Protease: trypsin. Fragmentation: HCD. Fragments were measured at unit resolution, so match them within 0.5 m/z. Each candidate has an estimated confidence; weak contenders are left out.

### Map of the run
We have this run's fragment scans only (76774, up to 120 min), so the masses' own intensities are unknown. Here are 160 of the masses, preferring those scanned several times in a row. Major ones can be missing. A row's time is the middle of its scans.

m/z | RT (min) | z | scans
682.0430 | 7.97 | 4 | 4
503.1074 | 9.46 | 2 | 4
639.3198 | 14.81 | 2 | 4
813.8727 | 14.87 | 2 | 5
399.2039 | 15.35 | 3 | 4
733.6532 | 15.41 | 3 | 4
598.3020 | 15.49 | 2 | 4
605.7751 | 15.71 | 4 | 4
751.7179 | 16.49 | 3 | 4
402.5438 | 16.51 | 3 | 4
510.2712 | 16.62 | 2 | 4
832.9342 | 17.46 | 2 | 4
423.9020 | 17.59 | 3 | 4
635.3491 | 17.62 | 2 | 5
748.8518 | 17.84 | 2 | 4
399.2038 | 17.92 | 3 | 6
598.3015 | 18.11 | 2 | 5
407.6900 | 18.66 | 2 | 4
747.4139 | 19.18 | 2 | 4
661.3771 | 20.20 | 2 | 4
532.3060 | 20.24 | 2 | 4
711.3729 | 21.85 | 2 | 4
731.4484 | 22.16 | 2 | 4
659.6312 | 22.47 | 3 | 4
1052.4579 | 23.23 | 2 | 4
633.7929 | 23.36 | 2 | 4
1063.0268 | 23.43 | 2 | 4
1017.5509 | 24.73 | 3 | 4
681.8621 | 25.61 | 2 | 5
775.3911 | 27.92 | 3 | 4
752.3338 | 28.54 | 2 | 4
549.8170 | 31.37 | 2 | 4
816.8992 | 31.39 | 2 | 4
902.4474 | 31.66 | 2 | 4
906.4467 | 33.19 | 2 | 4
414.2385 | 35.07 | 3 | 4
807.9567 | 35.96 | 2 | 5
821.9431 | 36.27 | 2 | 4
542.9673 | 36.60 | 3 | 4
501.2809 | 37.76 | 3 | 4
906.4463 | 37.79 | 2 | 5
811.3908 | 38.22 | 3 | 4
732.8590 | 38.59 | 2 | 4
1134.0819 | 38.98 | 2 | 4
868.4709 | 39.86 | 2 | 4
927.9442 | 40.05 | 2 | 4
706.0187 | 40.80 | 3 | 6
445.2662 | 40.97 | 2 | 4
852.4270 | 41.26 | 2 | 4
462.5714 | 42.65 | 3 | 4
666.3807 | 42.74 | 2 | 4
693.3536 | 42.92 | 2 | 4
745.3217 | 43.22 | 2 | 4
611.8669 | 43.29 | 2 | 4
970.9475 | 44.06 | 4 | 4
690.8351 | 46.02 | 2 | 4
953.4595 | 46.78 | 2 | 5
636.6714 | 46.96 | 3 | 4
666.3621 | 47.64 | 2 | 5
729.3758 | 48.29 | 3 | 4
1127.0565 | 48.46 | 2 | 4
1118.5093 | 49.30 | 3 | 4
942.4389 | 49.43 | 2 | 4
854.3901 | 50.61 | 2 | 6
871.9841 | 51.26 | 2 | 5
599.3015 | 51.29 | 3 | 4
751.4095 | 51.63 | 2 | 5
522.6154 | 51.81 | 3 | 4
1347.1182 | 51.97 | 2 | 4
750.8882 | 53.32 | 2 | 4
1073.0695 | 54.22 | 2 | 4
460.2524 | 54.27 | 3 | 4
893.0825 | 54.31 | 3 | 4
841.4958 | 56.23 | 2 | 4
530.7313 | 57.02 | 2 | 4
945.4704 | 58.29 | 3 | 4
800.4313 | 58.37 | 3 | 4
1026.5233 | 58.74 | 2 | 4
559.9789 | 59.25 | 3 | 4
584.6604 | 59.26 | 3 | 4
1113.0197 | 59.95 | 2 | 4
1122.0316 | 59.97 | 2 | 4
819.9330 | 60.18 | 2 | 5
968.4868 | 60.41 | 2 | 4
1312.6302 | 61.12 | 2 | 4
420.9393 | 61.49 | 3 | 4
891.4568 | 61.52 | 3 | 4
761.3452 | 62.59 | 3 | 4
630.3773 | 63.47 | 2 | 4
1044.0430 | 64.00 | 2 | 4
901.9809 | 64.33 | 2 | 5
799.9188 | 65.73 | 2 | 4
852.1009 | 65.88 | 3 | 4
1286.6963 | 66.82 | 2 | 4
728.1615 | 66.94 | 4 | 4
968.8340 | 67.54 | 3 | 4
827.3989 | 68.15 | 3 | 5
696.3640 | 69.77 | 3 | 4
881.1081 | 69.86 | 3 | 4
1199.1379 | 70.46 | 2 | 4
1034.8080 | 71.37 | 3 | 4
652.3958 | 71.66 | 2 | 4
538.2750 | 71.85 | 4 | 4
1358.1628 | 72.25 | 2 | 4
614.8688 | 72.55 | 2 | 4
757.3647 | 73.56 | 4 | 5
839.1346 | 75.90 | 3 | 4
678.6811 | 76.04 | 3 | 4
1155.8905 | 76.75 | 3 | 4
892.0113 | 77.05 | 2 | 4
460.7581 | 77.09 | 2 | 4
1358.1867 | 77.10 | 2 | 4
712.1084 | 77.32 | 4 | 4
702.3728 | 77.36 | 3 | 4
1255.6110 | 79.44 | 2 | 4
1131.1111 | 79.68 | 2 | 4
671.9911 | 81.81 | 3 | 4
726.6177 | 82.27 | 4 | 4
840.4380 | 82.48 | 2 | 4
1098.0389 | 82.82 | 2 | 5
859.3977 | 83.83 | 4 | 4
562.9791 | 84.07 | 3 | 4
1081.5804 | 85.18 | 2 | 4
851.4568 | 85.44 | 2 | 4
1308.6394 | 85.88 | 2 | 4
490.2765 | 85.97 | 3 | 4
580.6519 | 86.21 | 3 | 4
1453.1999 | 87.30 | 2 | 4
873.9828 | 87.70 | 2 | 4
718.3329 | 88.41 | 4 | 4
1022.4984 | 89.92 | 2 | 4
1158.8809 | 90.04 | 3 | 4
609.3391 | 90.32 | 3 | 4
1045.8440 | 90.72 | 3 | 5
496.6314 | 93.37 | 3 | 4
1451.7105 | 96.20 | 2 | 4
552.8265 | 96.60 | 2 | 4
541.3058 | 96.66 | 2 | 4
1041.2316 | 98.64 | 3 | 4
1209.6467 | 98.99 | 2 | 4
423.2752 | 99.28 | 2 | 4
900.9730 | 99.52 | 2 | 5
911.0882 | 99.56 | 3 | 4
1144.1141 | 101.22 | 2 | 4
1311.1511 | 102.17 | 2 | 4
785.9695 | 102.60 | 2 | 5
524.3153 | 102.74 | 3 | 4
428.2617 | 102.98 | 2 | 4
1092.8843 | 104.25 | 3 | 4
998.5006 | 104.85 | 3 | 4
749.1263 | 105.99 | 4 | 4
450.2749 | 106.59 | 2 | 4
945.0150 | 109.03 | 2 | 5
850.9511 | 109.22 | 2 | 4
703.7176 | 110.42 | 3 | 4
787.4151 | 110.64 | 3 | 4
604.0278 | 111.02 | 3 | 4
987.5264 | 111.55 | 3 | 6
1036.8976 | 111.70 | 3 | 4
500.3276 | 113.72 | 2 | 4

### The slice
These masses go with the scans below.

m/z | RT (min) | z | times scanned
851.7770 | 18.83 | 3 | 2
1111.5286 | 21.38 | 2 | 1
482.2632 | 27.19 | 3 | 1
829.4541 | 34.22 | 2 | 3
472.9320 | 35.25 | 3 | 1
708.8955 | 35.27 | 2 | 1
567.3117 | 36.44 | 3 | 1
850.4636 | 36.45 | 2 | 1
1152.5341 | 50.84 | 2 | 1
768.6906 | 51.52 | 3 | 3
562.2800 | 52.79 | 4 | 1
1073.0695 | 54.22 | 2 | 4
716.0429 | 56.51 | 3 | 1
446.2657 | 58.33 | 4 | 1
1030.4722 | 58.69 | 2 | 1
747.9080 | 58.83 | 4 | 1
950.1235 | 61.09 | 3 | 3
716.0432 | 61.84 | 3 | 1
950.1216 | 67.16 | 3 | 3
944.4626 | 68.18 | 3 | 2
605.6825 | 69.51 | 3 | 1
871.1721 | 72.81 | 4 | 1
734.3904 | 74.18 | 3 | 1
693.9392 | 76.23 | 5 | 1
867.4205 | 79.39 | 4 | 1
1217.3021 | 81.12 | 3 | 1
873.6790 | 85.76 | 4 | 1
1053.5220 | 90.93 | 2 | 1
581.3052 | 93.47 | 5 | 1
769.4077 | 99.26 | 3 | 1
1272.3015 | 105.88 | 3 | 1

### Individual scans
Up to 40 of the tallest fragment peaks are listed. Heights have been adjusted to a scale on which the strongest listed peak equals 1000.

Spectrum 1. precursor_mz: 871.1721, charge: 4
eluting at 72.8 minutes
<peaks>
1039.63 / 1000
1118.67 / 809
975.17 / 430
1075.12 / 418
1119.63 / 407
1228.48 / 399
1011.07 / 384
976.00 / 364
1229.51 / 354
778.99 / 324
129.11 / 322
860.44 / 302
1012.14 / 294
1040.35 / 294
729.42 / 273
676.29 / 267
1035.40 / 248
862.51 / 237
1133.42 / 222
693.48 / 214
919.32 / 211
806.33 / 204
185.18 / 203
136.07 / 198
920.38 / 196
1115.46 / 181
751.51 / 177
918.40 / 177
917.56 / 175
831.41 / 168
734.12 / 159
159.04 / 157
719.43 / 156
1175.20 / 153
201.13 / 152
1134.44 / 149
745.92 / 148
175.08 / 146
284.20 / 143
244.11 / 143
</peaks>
Interpretation: ESW(diox)QDKVEVLSAGADDYVTKPFHIEEVMAR
ID confidence: 75%
Runners-up: another sequence or form (prob. 25%)
Fragment annotation: 1039.63 = y18++, 1118.67 = y20++, 975.17 = y16++, 1075.12 = y19++, 1228.48 = y10, 1011.07 = y17++, 1229.51 = y10 M+1, 778.99 = y13++, 860.44 = y14++, 729.42 = y12++, 1133.42 = b9, 693.48 = y18+++, 806.33 = b6, 136.07 = imm Y, 1115.46 = b9-H2O, 918.40 = y15++, 734.12 = y6, 1175.20 = y21++, 1134.44 = b9 M+1, 175.08 = y1

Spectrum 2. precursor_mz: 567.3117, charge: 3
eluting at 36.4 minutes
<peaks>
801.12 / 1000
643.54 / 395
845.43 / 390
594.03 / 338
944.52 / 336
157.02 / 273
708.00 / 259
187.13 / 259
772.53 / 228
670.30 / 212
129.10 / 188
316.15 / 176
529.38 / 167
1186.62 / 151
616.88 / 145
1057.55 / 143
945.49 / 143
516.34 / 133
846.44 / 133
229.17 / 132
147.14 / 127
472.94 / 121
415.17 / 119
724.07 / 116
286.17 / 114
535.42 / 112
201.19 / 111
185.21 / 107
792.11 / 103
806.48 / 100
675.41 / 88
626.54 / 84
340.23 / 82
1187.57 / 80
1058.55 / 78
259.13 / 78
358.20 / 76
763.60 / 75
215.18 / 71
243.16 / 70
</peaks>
Interpretation: unknown

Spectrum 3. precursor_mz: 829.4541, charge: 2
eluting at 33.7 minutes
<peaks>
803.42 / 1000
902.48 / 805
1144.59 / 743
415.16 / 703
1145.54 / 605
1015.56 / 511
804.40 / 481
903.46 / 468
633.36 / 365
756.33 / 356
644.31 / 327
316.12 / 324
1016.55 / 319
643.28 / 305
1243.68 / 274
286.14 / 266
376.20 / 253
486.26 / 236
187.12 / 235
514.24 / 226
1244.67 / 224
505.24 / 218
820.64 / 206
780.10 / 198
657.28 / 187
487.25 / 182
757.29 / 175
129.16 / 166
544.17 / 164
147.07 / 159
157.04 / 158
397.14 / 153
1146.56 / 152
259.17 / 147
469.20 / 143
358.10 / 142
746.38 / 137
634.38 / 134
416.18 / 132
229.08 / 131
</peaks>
Interpretation: VGEEVEIVGIKETQK
ID confidence: 99%
Runners-up: none close
Fragment annotation: 803.42 = y7, 902.48 = y8, 1144.59 = y10, 415.16 = b4, 1145.54 = y10 M+1, 1015.56 = y9, 804.40 = y7 M+1, 903.46 = y8 M+1, 633.36 = y5, 756.33 = b7, 1016.55 = y9 M+1, 643.28 = b6, 1243.68 = y11, 286.14 = b3, 376.20 = y3, 486.26 = a5, 514.24 = b5, 1244.67 = y11 M+1, 505.24 = y4, 820.64 = p-H2O++, 780.10 = y14++, 757.29 = b7 M+1, 129.16 = a2 or y1-H2O, 147.07 = y1, 157.04 = b2, 397.14 = b4-H2O, 358.10 = y3-H2O, 746.38 = y6, 634.38 = y5 M+1, 416.18 = b4 M+1

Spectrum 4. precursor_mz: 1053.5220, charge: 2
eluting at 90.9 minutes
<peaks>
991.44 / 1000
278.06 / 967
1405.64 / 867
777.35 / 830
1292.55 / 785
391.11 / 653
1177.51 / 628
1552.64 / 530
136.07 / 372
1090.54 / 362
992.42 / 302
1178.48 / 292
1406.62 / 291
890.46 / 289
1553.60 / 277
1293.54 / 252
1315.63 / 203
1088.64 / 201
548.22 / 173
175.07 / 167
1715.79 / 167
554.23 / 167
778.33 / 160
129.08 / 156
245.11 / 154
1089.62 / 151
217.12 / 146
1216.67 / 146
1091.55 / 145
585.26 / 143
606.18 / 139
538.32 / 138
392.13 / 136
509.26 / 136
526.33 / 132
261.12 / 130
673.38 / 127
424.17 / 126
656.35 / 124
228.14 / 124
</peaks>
Interpretation: YNLYFLDSVTIGNTQAMR
ID confidence: 99%
Runners-up: none close
Fragment annotation: 991.44 = y9, 278.06 = b2, 1405.64 = y13, 777.35 = y7, 1292.55 = y12, 391.11 = b3, 1177.51 = y11, 1552.64 = y14, 1090.54 = y10, 992.42 = y9 M+1, 1178.48 = y11 M+1, 1406.62 = y13 M+1, 890.46 = y8, 1553.60 = y14 M+1, 1293.54 = y12 M+1, 175.07 = y1, 1715.79 = y15, 554.23 = b4, 778.33 = y7 M+1, 1216.67 = b10, 1091.55 = y10 M+1, 606.18 = y5, 392.13 = b3 M+1, 526.33 = a4, 261.12 = b2-NH3, 673.38 = a5

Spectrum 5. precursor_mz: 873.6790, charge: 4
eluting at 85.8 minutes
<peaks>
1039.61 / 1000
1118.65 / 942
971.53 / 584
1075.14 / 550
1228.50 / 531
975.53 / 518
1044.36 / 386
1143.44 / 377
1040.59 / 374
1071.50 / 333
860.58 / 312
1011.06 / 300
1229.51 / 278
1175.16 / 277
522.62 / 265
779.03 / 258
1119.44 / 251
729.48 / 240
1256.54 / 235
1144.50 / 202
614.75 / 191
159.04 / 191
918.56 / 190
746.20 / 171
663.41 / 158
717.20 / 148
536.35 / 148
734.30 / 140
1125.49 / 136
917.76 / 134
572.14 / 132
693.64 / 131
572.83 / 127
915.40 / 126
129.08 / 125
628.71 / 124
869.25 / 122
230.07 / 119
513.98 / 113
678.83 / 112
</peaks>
Interpretation: ESWQDK(ac)VEVLSAGADDYVTKPFHIEEVMAR
ID confidence: 30%
Runners-up: another sequence or form (prob. 70%)
Fragment annotation: 1039.61 = y18++, 1118.65 = y20++, 1075.14 = y19++, 1228.50 = y10, 975.53 = y16++, 1044.36 = b8, 1143.44 = b9, 860.58 = y14++, 1011.06 = y17++, 1229.51 = y10 M+1, 1175.16 = y21++, 522.62 = b8++, 779.03 = y13++, 729.48 = y12++, 1256.54 = b10, 1144.50 = b9 M+1, 614.75 = y10++, 159.04 = imm W, 746.20 = y20+++, 717.20 = y6-NH3 or y19+++, 734.30 = y6, 1125.49 = b9-H2O, 917.76 = y15++, 572.14 = b9++, 693.64 = y18+++, 915.40 = b7, 628.71 = b10++, 869.25 = p-H2O++++, 678.83 = y11++

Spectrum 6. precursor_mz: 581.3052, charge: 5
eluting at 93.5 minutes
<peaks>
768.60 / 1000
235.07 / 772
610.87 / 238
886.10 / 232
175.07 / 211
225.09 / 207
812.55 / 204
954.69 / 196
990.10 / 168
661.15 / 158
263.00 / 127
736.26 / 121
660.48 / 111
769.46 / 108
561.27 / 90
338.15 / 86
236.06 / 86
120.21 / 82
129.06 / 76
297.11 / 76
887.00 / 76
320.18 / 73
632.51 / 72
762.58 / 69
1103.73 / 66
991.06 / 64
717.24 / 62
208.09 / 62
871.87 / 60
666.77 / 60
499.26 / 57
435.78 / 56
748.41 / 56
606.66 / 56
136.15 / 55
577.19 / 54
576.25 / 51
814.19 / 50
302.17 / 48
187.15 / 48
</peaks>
Interpretation: DFLSHPGGIAHFEQLRLFFESSLVR
ID confidence: 99%
Runners-up: none close
Fragment annotation: 768.60 = y20+++ or b14++, 235.07 = a2, 886.10 = y14++, 175.07 = y1, 812.55 = y13++, 954.69 = y15++, 990.10 = y16++, 263.00 = b2, 736.26 = b7-H2O or y19+++, 660.48 = y16+++, 561.27 = y5, 120.21 = imm F, 1103.73 = y19++, 717.24 = y18+++, 814.19 = y21+++

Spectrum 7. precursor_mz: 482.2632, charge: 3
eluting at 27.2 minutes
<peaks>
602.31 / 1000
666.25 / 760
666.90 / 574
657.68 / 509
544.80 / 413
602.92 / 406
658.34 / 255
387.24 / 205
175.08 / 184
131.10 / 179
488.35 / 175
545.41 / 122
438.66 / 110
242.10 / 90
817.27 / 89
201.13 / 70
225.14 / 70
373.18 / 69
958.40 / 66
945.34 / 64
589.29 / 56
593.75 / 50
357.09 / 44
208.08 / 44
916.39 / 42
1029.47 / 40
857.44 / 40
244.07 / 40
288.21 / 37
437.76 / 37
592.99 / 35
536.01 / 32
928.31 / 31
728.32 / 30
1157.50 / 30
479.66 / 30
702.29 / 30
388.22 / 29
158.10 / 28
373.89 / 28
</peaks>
Interpretation: IQDLTERSDVLR
ID confidence: 99%
Runners-up: none close
Fragment annotation: 602.31 = y10++, 666.25 = y11++, 544.80 = y9++, 387.24 = y3, 175.08 = y1, 488.35 = y8++, 438.66 = y11-H2O+++, 242.10 = b2, 225.14 = b2-NH3, 373.18 = y6++, 589.29 = y5, 357.09 = b3, 857.44 = y7-NH3, 288.21 = y2, 437.76 = y7++, 728.32 = y6-NH3, 1157.50 = b10, 388.22 = y3 M+1, 158.10 = y1-NH3

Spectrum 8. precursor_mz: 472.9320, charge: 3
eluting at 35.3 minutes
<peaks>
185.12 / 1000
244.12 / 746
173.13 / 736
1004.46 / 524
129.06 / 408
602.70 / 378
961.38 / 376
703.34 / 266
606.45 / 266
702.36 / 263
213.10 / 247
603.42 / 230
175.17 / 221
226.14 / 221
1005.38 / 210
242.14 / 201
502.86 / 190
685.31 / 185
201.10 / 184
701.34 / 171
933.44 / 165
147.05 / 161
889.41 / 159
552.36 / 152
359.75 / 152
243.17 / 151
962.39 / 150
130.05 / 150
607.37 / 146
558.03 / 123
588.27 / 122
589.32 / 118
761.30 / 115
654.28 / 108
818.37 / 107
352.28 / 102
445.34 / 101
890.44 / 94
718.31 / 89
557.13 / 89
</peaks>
Interpretation: VITVDADGRFVPK
ID confidence: 99%
Runners-up: none close
Fragment annotation: 185.12 = a2, 244.12 = y2, 1004.46 = y9, 129.06 = y1-H2O, 602.70 = y11++, 703.34 = y6, 213.10 = b2, 226.14 = y2-H2O, 1005.38 = y9 M+1, 502.86 = y9++, 147.05 = y1, 889.41 = y8, 552.36 = y10++, 818.37 = y7, 352.28 = y6++, 445.34 = y8++, 890.44 = y8 M+1

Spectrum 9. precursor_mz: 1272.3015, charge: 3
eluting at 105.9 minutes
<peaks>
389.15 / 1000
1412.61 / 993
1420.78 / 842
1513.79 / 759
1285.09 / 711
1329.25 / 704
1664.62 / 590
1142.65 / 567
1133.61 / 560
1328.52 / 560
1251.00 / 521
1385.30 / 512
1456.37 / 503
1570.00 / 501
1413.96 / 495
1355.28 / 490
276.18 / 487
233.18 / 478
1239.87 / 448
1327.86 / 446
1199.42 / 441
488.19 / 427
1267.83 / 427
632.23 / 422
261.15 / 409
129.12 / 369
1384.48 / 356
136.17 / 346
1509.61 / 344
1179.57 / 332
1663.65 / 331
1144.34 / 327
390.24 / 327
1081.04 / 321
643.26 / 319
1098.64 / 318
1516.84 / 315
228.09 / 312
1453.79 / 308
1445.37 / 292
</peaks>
Interpretation: LFQVSTLDAALSGN(deam)LSGVEGFTTQEDQEMLSRIEK
ID confidence: 70%
Runners-up: LFQVSTLDAALSGNLSGVEGFTTQ(deam)EDQEMLSRIEK (prob. 5%); another sequence or form (prob. 25%)
Fragment annotation for the leading candidate: 389.15 = y3 or b3, 1420.78 = y26++, 1513.79 = y28++, 1285.09 = y23++, 1664.62 = y31++, 1142.65 = y20++, 1133.61 = y9, 1328.52 = y24++, 1385.30 = y25++, 1456.37 = y27++, 1570.00 = y29++, 276.18 = y2, 233.18 = a2, 1199.42 = y21++, 488.19 = b4, 632.23 = y5, 261.15 = b2, 129.12 = y1-H2O, 1081.04 = y30+++

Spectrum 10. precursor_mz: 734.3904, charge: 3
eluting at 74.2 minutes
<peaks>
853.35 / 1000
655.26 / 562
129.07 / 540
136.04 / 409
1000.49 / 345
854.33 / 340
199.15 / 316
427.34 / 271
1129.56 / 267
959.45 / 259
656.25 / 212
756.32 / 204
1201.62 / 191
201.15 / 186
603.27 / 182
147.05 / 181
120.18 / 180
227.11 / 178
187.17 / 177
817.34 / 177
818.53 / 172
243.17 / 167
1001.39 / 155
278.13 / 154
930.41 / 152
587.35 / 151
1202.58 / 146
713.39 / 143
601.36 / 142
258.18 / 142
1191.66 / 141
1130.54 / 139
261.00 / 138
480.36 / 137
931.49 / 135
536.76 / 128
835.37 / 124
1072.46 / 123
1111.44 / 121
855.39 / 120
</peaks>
Interpretation: MKTKLN(deam)ELLEFPTPFTYK
ID confidence: 70%
Runners-up: another sequence or form (prob. 30%)
Fragment annotation: 853.35 = y7, 655.26 = y5, 129.07 = y1-H2O, 136.04 = imm Y, 1000.49 = y8, 854.33 = y7 M+1, 427.34 = y7++, 1129.56 = y9, 959.45 = b8, 656.25 = y5 M+1, 756.32 = y6, 1201.62 = b10, 147.05 = y1, 1001.39 = y8 M+1, 1202.58 = b10 M+1, 601.36 = b10++, 1130.54 = y9 M+1, 480.36 = b8++, 536.76 = b9++, 835.37 = y7-H2O, 1072.46 = b9, 1111.44 = y9-H2O

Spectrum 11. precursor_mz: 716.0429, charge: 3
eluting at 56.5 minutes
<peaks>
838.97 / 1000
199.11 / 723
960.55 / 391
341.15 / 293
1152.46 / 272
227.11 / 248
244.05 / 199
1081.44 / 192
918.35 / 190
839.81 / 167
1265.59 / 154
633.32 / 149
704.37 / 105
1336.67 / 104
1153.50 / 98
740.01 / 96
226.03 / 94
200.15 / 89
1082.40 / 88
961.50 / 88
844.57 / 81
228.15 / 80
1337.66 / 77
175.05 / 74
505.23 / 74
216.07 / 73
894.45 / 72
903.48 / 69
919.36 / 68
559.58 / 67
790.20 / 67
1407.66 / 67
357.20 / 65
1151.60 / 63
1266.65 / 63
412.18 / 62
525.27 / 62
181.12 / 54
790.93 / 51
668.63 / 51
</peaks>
Interpretation: IINEPTAAALAYGLDKGTGN(deam)R
ID confidence: 95%
Runners-up: none close
Fragment annotation: 838.97 = y17++, 199.11 = a2, 960.55 = y19++, 341.15 = b3, 1152.46 = y11, 227.11 = b2, 1081.44 = y10, 918.35 = y9, 1265.59 = y12, 633.32 = y6, 704.37 = y14++, 1336.67 = y13, 1153.50 = y11 M+1, 740.01 = y15++, 1082.40 = y10 M+1, 1337.66 = y13 M+1, 175.05 = y1, 505.23 = y5, 894.45 = y18-H2O++, 903.48 = y18++, 919.36 = y9 M+1, 559.58 = y17+++, 790.20 = y16++, 1407.66 = y14, 1266.65 = y12 M+1, 668.63 = y13++

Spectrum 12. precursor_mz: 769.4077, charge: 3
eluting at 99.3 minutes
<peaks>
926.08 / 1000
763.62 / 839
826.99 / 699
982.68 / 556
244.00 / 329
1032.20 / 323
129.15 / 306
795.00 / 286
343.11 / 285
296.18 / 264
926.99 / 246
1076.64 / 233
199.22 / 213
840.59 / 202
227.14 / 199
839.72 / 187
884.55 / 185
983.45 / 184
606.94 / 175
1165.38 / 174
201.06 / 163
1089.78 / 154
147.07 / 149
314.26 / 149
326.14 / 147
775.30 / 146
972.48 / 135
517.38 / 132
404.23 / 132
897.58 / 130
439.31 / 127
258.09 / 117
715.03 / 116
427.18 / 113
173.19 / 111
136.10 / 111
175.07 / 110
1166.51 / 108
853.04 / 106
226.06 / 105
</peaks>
Interpretation: QDVLGDLMSRN(deam)FIDAIIKEK
ID confidence: 85%
Runners-up: QDVLGDLMSR(cit)NFIDAIIKEK (prob. 10%)
Fragment annotation for the leading candidate: 926.08 = y16++, 763.62 = p-H2O+++, 982.68 = y17++, 244.00 = b2, 1032.20 = y18++, 129.15 = y1-H2O, 343.11 = b3, 1076.64 = y9, 227.14 = b2-NH3, 606.94 = b11-H2O++, 1089.78 = y19++, 147.07 = y1, 326.14 = b3-NH3, 517.38 = y4, 404.23 = y3, 897.58 = y15++, 439.31 = b4-NH3, 258.09 = y2-H2O, 226.06 = b2-H2O

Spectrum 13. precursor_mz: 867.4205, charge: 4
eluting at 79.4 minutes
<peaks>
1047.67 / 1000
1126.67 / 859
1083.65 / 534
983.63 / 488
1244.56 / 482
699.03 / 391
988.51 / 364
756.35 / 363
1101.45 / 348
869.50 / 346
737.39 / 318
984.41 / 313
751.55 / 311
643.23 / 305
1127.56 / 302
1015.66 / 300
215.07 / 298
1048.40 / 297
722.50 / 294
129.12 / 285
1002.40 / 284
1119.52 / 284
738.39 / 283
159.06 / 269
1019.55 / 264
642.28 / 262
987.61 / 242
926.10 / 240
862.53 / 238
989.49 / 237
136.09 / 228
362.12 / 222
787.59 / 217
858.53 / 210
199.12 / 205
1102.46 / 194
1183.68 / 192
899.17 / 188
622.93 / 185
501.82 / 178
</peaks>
Interpretation: ESWQDKVEVLSAGADDYVTKPFHIEEVM(ox)AR at M+1
ID confidence: 35%
Runners-up: another sequence or form (prob. 65%)
Fragment annotation: 1047.67 = y18++ or b19++, 1126.67 = y20++, 983.63 = y16++, 1244.56 = y10, 699.03 = y18+++, 756.35 = b6-H2O, 1101.45 = b9, 737.39 = y12++, 751.55 = y20+++, 722.50 = y19+++, 1002.40 = b8, 159.06 = imm W, 926.10 = y15++, 136.09 = imm Y, 199.12 = b2-H2O, 1102.46 = b9 M+1, 622.93 = y10++, 501.82 = b8++

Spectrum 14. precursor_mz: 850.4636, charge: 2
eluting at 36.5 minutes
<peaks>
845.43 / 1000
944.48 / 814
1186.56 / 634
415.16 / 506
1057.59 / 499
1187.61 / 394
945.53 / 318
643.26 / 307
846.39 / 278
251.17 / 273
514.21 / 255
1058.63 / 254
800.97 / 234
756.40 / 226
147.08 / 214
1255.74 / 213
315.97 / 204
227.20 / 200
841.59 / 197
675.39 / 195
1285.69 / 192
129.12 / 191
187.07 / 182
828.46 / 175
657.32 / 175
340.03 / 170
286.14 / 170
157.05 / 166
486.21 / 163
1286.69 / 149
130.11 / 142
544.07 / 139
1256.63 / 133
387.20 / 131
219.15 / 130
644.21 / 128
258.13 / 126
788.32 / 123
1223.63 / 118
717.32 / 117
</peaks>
Compared with scan 3, this peptide measures about 42.02 Da heavier. Recurring here: scan 3's b2, b3, b4, b5, b6, b7 and y1. Moved by the same mass: that scan's y5 to 675.39, y6 to 788.32, y7 to 845.43, y8 to 944.48, y9 to 1057.59.
Interpretation: VGEEVEIVGIK(ac)ETQK
ID confidence: 80%
Runners-up: another sequence or form (prob. 20%)
Fragment annotation: 845.43 = y7, 944.48 = y8, 1186.56 = y10, 415.16 = b4, 1057.59 = y9, 1187.61 = y10 M+1, 945.53 = y8 M+1, 643.26 = b6, 846.39 = y7 M+1, 514.21 = b5, 1058.63 = y9 M+1, 800.97 = y14++, 756.40 = b7, 147.08 = y1, 841.59 = p-H2O++, 675.39 = y5, 1285.69 = y11, 129.12 = a2 or y1-H2O, 828.46 = y7-NH3, 657.32 = y5-H2O, 286.14 = b3, 157.05 = b2, 486.21 = a5, 1286.69 = y11 M+1, 387.20 = a4, 644.21 = b6 M+1, 258.13 = a3 or y2-NH3, 788.32 = y6

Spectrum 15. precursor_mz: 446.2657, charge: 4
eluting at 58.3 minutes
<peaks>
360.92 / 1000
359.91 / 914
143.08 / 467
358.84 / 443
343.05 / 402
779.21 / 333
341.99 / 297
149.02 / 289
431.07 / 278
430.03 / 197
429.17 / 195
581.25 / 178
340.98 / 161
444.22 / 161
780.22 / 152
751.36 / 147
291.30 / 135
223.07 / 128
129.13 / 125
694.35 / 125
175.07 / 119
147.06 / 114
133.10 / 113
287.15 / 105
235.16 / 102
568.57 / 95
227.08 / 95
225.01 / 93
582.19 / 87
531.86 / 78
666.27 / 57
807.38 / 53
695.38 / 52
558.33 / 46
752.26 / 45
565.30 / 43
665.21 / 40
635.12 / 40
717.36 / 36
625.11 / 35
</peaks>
Interpretation: GIEPHLVGATILHAVVR
ID confidence: 90%
Runners-up: none close
Fragment annotation: 143.08 = a2, 581.25 = y5, 444.22 = y4, 291.30 = y5++, 694.35 = y6, 175.07 = y1, 568.57 = y11++, 582.19 = y5 M+1, 807.38 = y7, 695.38 = y6 M+1, 625.11 = y12++

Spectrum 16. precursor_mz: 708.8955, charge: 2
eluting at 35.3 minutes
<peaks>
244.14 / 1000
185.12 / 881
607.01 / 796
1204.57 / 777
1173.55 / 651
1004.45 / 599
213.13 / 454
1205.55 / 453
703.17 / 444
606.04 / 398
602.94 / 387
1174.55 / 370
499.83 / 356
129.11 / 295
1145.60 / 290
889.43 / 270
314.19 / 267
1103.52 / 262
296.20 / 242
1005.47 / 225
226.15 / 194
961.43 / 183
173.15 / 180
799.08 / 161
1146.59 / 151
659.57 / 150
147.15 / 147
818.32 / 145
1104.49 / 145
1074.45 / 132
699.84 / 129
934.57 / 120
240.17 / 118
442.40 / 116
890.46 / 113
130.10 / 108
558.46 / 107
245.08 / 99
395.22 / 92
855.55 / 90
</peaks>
Same neutral mass as scan 8, at another charge and at about the same time. The peaks in common include that scan's b2, y1, y2, y6, y7, y8, y9 and y11++.
Interpretation: VITVDADGRFVPK
ID confidence: 99%
Runners-up: none close
Fragment annotation: 244.14 = y2, 185.12 = a2, 1204.57 = y11, 1173.55 = b11, 1004.45 = y9, 213.13 = b2, 1205.55 = y11 M+1, 703.17 = y6, 602.94 = y11++, 1174.55 = b11 M+1, 129.11 = y1-H2O, 1145.60 = a11, 889.43 = y8, 314.19 = b3, 1103.52 = y10, 296.20 = b3-H2O, 1005.47 = y9 M+1, 226.15 = y2-H2O, 659.57 = y12++, 147.15 = y1, 818.32 = y7, 1104.49 = y10 M+1, 1074.45 = b10, 699.84 = p-H2O++, 890.46 = y8 M+1, 395.22 = b4-H2O

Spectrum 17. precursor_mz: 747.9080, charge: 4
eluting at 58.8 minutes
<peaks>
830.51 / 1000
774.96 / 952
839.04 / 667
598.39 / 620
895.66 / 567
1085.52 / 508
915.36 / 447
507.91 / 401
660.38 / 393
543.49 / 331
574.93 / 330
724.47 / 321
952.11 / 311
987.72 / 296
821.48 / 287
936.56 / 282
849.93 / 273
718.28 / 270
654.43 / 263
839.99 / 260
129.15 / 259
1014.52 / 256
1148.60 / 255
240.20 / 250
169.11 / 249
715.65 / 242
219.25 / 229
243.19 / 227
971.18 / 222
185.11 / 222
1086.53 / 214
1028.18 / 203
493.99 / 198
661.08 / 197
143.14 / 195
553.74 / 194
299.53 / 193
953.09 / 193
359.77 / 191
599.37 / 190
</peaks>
Interpretation: FVGINQAGQVALLQTQGNPDGHVILRGGK at M+1
ID confidence: 80%
Runners-up: FVGINQAGQ(deam)VALLQTQGNPDGHVILRGGK (prob. 5%); another sequence or form (prob. 15%)
Fragment annotation for the leading candidate: 774.96 = y15++, 839.04 = y16++, 895.66 = y17++, 1085.52 = b11, 915.36 = b9, 507.91 = b10++, 660.38 = y13++, 543.49 = b11++, 574.93 = y11++, 724.47 = y14++ or y7-H2O, 952.11 = y18++, 987.72 = y19++, 936.56 = y9, 129.15 = y1-H2O, 1014.52 = b10, 1148.60 = y11, 243.19 = y3-H2O, 1086.53 = b11 M+1, 1028.18 = y20-H2O++

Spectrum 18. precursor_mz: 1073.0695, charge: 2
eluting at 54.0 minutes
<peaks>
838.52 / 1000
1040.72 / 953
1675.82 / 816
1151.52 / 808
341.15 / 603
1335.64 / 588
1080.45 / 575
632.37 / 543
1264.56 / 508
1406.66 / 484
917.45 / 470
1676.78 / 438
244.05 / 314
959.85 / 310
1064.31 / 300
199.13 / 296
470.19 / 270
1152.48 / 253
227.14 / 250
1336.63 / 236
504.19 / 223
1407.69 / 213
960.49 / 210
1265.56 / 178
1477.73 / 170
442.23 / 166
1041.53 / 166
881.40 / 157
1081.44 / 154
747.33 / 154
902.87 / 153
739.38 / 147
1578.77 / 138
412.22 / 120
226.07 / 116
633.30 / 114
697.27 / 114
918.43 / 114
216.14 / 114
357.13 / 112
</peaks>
Compared with scan 11, the neutral mass is about 0.98 Da lighter. The peaks in common include scan 11's b2, b3 and y17++.
Interpretation: IINEPTAAALAYGLDKGTGNR
ID confidence: 99%
Runners-up: none close
Fragment annotation: 838.52 = y17++, 1675.82 = y17, 1151.52 = y11, 341.15 = b3, 1335.64 = y13, 1080.45 = y10, 632.37 = y6, 1264.56 = y12, 1406.66 = y14, 917.45 = y9, 1676.78 = y17 M+1, 959.85 = y19++, 1064.31 = p-H2O++, 199.13 = a2, 470.19 = b4, 1152.48 = y11 M+1, 227.14 = b2, 1336.63 = y13 M+1, 504.19 = y5, 1407.69 = y14 M+1, 1265.56 = y12 M+1, 1477.73 = y15, 442.23 = a4, 881.40 = b9, 1081.44 = y10 M+1, 747.33 = y7, 902.87 = y18++, 739.38 = b7, 1578.77 = y16, 633.30 = y6 M+1, 918.43 = y9 M+1

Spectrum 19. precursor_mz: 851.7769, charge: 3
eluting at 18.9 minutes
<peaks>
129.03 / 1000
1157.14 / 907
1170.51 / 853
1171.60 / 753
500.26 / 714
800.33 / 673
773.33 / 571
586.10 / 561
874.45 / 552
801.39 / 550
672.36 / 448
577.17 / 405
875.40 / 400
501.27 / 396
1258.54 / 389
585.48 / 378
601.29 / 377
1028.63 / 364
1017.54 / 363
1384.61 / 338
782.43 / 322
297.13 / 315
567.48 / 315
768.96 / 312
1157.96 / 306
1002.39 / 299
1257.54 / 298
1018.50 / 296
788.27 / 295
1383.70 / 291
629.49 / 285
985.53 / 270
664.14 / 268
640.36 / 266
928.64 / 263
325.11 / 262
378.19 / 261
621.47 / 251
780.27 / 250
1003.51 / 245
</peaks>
Interpretation: PKETATTAPVQTASPAQTTATPAAGGK
ID confidence: 90%
Runners-up: none close
Fragment annotation: 129.03 = y1-H2O, 1170.51 = y13, 1171.60 = y13 M+1, 500.26 = y6, 800.33 = b8, 773.33 = y9, 586.10 = y13++, 874.45 = y10, 672.36 = y8, 875.40 = y10 M+1, 601.29 = y7, 1002.39 = y11, 1257.54 = y14, 1383.70 = b14, 629.49 = y14++, 985.53 = y11-NH3

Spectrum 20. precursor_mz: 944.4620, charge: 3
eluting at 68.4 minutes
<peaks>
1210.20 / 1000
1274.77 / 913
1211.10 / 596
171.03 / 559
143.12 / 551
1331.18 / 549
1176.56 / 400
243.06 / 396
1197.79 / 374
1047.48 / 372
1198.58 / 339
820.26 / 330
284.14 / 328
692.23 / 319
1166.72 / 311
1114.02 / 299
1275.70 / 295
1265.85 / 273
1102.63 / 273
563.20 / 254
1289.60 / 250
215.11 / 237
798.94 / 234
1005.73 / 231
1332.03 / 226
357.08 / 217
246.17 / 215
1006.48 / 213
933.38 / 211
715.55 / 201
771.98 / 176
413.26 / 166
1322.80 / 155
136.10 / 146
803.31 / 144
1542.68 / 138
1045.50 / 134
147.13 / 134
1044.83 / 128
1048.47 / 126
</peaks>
Interpretation: AVIESENSAERDQLLENLQEGMEVK
ID confidence: 99%
Runners-up: none close
Fragment annotation: 1210.20 = y21++, 1274.77 = y22++, 171.03 = b2, 143.12 = a2, 1331.18 = y23++, 1176.56 = y10, 1047.48 = y9, 820.26 = y7, 284.14 = b3, 692.23 = y6, 1166.72 = y20++, 563.20 = y5, 1289.60 = y11, 357.08 = y3-H2O, 246.17 = y2, 933.38 = y8, 715.55 = b13++, 771.98 = b14++, 413.26 = b4, 803.31 = y7-NH3, 1542.68 = b14, 1045.50 = y18++, 147.13 = y1, 1048.47 = y9 M+1

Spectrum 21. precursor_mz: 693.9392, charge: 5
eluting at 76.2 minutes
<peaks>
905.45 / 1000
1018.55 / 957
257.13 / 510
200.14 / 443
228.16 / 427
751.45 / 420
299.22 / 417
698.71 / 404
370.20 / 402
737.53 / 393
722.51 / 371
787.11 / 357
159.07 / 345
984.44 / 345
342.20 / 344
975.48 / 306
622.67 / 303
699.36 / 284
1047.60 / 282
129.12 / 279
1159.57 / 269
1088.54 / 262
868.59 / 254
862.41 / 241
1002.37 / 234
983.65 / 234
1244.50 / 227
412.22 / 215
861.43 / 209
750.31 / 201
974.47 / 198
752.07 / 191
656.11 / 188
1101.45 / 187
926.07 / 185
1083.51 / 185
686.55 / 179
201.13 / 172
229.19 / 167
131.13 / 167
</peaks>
Interpretation: ESWQDKVEVLSAGADDYVTKPFHIEEVM(ox)AR
ID confidence: 99%
Runners-up: none close
Fragment annotation: 228.16 = y2-H2O, 698.71 = y18+++, 737.53 = y12++, 722.51 = y19+++, 787.11 = y13++, 159.07 = imm W, 984.44 = b8-H2O, 1047.60 = b19++ or y18++, 868.59 = y14++ or b23+++, 1002.37 = b8, 983.65 = y16++, 1244.50 = y10, 750.31 = y6, 974.47 = a8 or y16-H2O++, 656.11 = y16+++, 1101.45 = b9, 926.07 = y15++, 1083.51 = b9-H2O or y19++

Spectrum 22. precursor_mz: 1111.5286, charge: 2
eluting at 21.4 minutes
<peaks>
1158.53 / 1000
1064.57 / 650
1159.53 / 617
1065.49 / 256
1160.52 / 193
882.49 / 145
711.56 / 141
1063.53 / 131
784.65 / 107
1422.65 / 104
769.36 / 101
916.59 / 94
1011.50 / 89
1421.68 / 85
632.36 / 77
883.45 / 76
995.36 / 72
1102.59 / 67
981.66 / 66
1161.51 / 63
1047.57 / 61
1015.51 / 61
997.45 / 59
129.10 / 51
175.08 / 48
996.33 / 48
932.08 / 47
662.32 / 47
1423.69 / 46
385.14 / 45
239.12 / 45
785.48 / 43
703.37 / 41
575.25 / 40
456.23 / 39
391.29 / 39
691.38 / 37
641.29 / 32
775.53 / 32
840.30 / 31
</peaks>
Interpretation: THEQTTAAERQTTFNDMIK
ID confidence: 90%
Runners-up: none close
Fragment annotation: 769.36 = b7, 916.59 = b16++, 1102.59 = p-H2O++, 129.10 = y1-H2O, 239.12 = b2, 391.29 = y3, 840.30 = b8

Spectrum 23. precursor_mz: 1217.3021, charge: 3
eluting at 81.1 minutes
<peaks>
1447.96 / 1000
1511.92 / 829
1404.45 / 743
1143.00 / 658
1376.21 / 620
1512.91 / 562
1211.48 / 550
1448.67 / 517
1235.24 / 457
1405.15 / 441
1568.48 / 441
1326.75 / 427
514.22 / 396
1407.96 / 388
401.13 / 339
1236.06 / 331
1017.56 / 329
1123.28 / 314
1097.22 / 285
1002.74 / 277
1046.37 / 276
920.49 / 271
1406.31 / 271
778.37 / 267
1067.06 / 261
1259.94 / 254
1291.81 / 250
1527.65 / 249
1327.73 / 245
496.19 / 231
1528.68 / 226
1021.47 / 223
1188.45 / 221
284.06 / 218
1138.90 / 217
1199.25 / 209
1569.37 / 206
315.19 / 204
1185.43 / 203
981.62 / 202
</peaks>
Interpretation: ALDTLIQSGPALSHLVSQTAAQVGRPQAPMGSYQR at M+1
ID confidence: 25%
Runners-up: ALDTLIQSGPALSHLVSQTAAQ(deam)VGRPQAPMGSYQR (prob. 5%); ALDTLIQSGPALSHLVSQ(deam)TAAQVGRPQAPMGSYQR (prob. 5%); another sequence or form (prob. 65%)
Fragment annotation for the leading candidate: 1447.96 = y28++, 1511.92 = y29++, 1404.45 = y27++, 1376.21 = y26++, 1235.24 = y23++, 1568.48 = y30++, 514.22 = b5, 401.13 = b4, 1123.28 = y21++, 1002.74 = b20++, 1291.81 = y24++, 496.19 = b5-H2O

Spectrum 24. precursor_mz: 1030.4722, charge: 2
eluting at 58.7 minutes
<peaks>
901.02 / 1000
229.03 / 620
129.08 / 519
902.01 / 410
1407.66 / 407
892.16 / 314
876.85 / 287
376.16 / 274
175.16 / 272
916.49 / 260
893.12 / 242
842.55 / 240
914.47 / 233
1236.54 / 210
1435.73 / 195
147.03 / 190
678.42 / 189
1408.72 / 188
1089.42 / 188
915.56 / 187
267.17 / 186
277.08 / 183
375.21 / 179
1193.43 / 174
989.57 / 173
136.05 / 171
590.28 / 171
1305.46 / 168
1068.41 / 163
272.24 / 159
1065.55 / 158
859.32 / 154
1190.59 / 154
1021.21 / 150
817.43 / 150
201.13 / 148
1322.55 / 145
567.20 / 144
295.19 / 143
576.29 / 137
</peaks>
Interpretation: VEFFEGNFTEYEEYKK at M+1
ID confidence: 99%
Runners-up: none close
Fragment annotation: 229.03 = b2, 129.08 = y1-H2O, 1407.66 = y11, 376.16 = b3, 842.55 = y13++, 1236.54 = y9, 147.03 = y1, 1408.72 = y11 M+1, 1089.42 = y8, 136.05 = imm Y, 859.32 = y6, 1021.21 = p-H2O++, 201.13 = a2, 567.20 = y4

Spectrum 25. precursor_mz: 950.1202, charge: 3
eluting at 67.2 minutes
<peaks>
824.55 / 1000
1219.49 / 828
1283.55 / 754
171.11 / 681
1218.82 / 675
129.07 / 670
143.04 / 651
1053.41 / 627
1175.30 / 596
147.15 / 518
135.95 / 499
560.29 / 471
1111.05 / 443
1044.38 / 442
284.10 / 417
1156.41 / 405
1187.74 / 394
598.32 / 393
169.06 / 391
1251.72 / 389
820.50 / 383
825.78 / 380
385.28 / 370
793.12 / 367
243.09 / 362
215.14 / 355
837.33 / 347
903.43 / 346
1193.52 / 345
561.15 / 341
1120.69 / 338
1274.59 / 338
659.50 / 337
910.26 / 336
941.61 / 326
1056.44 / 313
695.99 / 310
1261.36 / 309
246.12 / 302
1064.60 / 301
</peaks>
Relative to scan 20, the neutral mass is about 16.97 Da heavier. Recurring here: scan 20's b2, b3, y1 and y2. Shifted by that mass, divided by the ion's charge: scan 20's y7 to 837.33, y9 to 1064.60, y10 to 1193.52, y20++ to 1175.30, y21++ to 1218.82.
Interpretation: AVIESENSAERDQLLENLQ(deam)EGM(ox)EVK
ID confidence: 70%
Runners-up: AVIESENSAERDQLLEN(deam)LQEGM(ox)EVK (prob. 10%); another sequence or form (prob. 20%)
Fragment annotation for the leading candidate: 171.11 = b2, 1218.82 = y21++, 129.07 = y1-H2O, 143.04 = a2, 1053.41 = y18++, 1175.30 = y20++, 147.15 = y1, 284.10 = b3, 837.33 = y7, 1193.52 = y10, 910.26 = y15++, 246.12 = y2, 1064.60 = y9

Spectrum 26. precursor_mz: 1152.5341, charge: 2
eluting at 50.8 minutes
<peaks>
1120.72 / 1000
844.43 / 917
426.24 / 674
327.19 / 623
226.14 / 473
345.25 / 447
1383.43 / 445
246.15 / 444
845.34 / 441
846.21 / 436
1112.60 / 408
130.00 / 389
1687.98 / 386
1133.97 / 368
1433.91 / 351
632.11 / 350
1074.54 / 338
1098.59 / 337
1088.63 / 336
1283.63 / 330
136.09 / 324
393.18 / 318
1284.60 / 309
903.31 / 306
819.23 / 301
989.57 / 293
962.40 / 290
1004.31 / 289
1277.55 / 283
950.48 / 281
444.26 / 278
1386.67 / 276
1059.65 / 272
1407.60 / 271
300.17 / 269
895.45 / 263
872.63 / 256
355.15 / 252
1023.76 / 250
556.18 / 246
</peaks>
Interpretation: GSVTVFDSQGNAHDM(ox)SVYFVK
ID confidence: 90%
Runners-up: none close
Fragment annotation: 426.24 = b5-H2O, 327.19 = b4-H2O, 226.14 = b3-H2O, 345.25 = b4, 1383.43 = y12, 246.15 = y2, 1074.54 = b11-H2O, 136.09 = imm Y, 393.18 = y3, 903.31 = b9-H2O, 1004.31 = y8, 950.48 = a10, 444.26 = b5, 556.18 = y4

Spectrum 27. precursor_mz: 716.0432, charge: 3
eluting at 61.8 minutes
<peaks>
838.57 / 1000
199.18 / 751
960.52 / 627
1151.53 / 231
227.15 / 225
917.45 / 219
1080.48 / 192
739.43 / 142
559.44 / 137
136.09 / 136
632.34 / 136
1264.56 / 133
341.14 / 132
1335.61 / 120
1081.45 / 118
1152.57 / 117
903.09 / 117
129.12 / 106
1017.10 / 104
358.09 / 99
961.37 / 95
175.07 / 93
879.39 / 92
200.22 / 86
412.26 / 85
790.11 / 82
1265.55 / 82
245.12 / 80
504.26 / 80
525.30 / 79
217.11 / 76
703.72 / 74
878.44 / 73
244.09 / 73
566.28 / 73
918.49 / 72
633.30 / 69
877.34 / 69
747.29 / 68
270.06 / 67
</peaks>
Same precursor as scan 11, but 5 min later. A modification may sit on another residue here, which would move the fragments between the two sites. Recurring here: that scan's b2, y1, y16++, y17++, y17+++, y18++ and y19++.
Interpretation: IIN(deam)EPTAAALAYGLDKGTGNR
ID confidence: 90%
Runners-up: none close
Fragment annotation: 838.57 = y17++, 199.18 = a2, 960.52 = y19++, 1151.53 = y11, 227.15 = b2, 917.45 = y9, 1080.48 = y10, 739.43 = y15++, 559.44 = y17+++, 136.09 = imm Y, 632.34 = y6, 1264.56 = y12, 1335.61 = y13, 1081.45 = y10 M+1, 1152.57 = y11 M+1, 903.09 = y18++, 1017.10 = y20++, 175.07 = y1, 790.11 = y16++, 1265.55 = y12 M+1, 504.26 = y5, 703.72 = y14++, 918.49 = y9 M+1, 747.29 = y7

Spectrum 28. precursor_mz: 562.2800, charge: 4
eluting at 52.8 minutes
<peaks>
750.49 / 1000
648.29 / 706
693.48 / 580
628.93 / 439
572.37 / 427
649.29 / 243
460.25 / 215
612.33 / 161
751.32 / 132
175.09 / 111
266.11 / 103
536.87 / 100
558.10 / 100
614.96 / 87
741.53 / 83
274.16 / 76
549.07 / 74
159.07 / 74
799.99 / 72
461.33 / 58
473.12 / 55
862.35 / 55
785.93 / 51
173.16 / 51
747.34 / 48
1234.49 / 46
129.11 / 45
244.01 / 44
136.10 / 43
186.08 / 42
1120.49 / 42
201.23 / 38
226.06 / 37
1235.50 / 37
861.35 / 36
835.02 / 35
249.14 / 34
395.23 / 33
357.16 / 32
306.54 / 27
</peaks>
Interpretation: HQEETYRQALENVSTWVR
ID confidence: 99%
Runners-up: none close
Fragment annotation: 750.49 = b12++, 648.29 = y5, 693.48 = b11++, 628.93 = b10++, 572.37 = b9++, 649.29 = y5 M+1, 460.25 = y3, 612.33 = y15-H2O+++ or y15-NH3+++, 175.09 = y1, 266.11 = b2, 536.87 = b8++, 558.10 = p-H2O++++, 741.53 = b12-H2O++, 274.16 = y2, 159.07 = imm W, 799.99 = b13++, 461.33 = y3 M+1, 747.34 = y6, 136.10 = imm Y, 861.35 = y7, 249.14 = b2-NH3, 395.23 = b3

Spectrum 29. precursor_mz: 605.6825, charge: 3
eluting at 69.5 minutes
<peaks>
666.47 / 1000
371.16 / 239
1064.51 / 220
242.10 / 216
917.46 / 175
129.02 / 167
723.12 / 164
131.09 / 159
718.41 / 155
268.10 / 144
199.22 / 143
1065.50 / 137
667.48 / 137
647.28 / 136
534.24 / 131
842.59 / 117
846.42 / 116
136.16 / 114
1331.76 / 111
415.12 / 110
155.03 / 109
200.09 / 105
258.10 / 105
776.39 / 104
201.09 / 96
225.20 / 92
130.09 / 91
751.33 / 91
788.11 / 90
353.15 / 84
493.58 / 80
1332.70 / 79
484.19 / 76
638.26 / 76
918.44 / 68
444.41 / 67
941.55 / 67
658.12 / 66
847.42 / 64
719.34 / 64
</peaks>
Interpretation: IQELPGIFAQALSTAKK
ID confidence: 99%
Runners-up: none close
Fragment annotation: 666.47 = y13++, 371.16 = b3, 1064.51 = y10, 242.10 = b2, 917.46 = y9, 129.02 = y1-H2O, 723.12 = y14++, 718.41 = y7, 268.10 = y5++, 1065.50 = y10 M+1, 647.28 = y6, 534.24 = y5, 842.59 = y16-H2O++, 846.42 = y8, 1331.76 = y13, 258.10 = y2-NH3, 751.33 = b7, 353.15 = b3-H2O, 1332.70 = y13 M+1, 484.19 = b4, 638.26 = b6, 918.44 = y9 M+1, 941.55 = a9, 847.42 = y8 M+1, 719.34 = y7 M+1

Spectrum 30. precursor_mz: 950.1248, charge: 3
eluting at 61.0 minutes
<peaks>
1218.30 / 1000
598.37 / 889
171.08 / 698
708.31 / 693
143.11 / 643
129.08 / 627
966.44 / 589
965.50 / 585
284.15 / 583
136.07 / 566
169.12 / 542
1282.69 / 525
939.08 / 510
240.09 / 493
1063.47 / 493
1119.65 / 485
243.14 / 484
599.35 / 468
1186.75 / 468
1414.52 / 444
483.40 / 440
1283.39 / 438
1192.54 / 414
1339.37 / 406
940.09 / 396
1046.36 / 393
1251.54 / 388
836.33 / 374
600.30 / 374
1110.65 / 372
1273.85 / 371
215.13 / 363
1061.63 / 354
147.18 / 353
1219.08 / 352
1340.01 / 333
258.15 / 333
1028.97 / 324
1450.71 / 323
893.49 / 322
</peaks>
Relative to scan 20, the neutral mass is about 16.99 Da heavier. The peaks in common include that scan's b2, b3 and y1. Shifted by that mass, divided by the ion's charge: that scan's y22++ to 1283.39, y23++ to 1340.01.
Interpretation: AVIESEN(deam)SAERDQLLENLQEGM(ox)EVK
ID confidence: 55%
Runners-up: AVIESENSAERDQ(deam)LLENLQEGM(ox)EVK (prob. 25%); AVIESENSAERDQLLENLQEGM(ox)EVK at M+1 (prob. 5%); another sequence or form (prob. 15%)
Fragment annotation for the leading candidate: 171.08 = b2, 708.31 = y6, 143.11 = a2, 129.08 = y1-H2O, 284.15 = b3, 1063.47 = y9, 1283.39 = y22++, 1192.54 = y10, 836.33 = y7, 1110.65 = y19++, 147.18 = y1, 1340.01 = y23++, 893.49 = b16++ or y23+++

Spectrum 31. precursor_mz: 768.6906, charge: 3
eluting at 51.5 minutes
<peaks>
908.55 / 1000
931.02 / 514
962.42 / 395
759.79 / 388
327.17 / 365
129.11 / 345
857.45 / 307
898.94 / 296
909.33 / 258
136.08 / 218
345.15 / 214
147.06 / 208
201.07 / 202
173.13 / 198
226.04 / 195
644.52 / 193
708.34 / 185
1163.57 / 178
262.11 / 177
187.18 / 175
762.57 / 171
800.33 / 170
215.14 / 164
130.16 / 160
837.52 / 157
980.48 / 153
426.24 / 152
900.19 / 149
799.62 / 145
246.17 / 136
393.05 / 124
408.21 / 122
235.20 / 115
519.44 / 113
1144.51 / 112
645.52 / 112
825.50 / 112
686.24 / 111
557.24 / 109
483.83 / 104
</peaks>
The same neutral mass as scan 26, at another charge. Shared peaks include scan 26's b4, y2 and y3.
Interpretation: GSVTVFDSQGNAHDM(ox)SVYFVK
ID confidence: 99%
Runners-up: none close
Fragment annotation: 931.02 = y16++, 327.17 = b4-H2O, 129.11 = y1-H2O, 857.45 = y15++, 136.08 = imm Y, 345.15 = b4, 147.06 = y1, 226.04 = b3-H2O, 708.34 = b14++, 1163.57 = b12, 800.33 = y14++, 980.48 = y17++, 426.24 = b5-H2O, 246.17 = y2, 393.05 = y3, 825.50 = b16++

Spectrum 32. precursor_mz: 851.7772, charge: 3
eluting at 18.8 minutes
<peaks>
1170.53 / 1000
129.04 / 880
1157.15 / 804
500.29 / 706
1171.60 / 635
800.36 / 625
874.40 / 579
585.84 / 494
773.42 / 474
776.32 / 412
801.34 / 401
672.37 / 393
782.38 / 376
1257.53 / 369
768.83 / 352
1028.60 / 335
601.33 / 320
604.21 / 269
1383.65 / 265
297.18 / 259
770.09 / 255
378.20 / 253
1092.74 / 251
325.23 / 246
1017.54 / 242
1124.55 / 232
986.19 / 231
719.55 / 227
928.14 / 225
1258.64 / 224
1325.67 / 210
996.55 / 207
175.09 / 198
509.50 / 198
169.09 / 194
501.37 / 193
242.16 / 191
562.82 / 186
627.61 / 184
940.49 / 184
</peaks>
Same precursor as scan 19 and at about the same time. Recurring here: that scan's y6, y7, y8, y9, y10, y13, y13++ and y14.
Interpretation: PKETATTAPVQTASPAQTTATPAAGGK
ID confidence: 90%
Runners-up: none close
Fragment annotation: 1170.53 = y13, 129.04 = y1-H2O, 500.29 = y6, 1171.60 = y13 M+1, 800.36 = b8, 874.40 = y10, 585.84 = y13++, 773.42 = y9, 776.32 = b16++, 801.34 = b8 M+1, 672.37 = y8, 782.38 = b8-H2O, 1257.53 = y14, 601.33 = y7, 1383.65 = b14, 1124.55 = b11, 1258.64 = y14 M+1, 996.55 = b10, 501.37 = y6 M+1, 562.82 = b11++

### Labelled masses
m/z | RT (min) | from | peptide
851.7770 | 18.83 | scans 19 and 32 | PKETATTAPVQTASPAQTTATPAAGGK
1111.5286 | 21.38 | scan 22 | THEQTTAAERQTTFNDMIK
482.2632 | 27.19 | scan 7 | IQDLTERSDVLR
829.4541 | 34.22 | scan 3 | VGEEVEIVGIKETQK
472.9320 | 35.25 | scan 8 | VITVDADGRFVPK
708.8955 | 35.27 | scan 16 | VITVDADGRFVPK
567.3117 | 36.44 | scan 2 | not assigned
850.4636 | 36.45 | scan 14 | VGEEVEIVGIK(ac)ETQK (uncertain)
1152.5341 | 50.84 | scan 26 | GSVTVFDSQGNAHDM(ox)SVYFVK
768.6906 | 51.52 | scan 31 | GSVTVFDSQGNAHDM(ox)SVYFVK
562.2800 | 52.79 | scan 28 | HQEETYRQALENVSTWVR
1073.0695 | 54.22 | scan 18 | IINEPTAAALAYGLDKGTGNR
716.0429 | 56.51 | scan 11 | IINEPTAAALAYGLDKGTGN(deam)R
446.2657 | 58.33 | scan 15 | GIEPHLVGATILHAVVR
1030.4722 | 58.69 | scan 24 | VEFFEGNFTEYEEYKK at M+1
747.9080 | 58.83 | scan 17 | FVGINQAGQVALLQTQGNPDGHVILRGGK at M+1 (modification uncertain)
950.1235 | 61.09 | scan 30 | AVIESEN(deam)SAERDQLLENLQEGM(ox)EVK (modification uncertain)
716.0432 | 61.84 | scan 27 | IIN(deam)EPTAAALAYGLDKGTGNR
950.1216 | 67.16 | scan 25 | AVIESENSAERDQLLENLQ(deam)EGM(ox)EVK (site uncertain)
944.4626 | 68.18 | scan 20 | AVIESENSAERDQLLENLQEGMEVK
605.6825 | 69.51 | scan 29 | IQELPGIFAQALSTAKK
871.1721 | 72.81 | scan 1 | ESW(diox)QDKVEVLSAGADDYVTKPFHIEEVMAR (uncertain)
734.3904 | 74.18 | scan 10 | MKTKLN(deam)ELLEFPTPFTYK (uncertain)
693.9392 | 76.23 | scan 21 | ESWQDKVEVLSAGADDYVTKPFHIEEVM(ox)AR
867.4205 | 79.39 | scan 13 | ESWQDKVEVLSAGADDYVTKPFHIEEVM(ox)AR at M+1 (only a guess)
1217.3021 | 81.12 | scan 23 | ALDTLIQSGPALSHLVSQTAAQVGRPQAPMGSYQR at M+1 (only a guess)
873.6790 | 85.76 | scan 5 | ESWQDK(ac)VEVLSAGADDYVTKPFHIEEVMAR (only a guess)
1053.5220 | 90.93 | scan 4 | YNLYFLDSVTIGNTQAMR
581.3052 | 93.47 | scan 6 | DFLSHPGGIAHFEQLRLFFESSLVR
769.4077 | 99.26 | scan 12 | QDVLGDLMSRN(deam)FIDAIIKEK (site uncertain)
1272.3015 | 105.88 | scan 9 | LFQVSTLDAALSGN(deam)LSGVEGFTTQEDQEMLSRIEK (uncertain)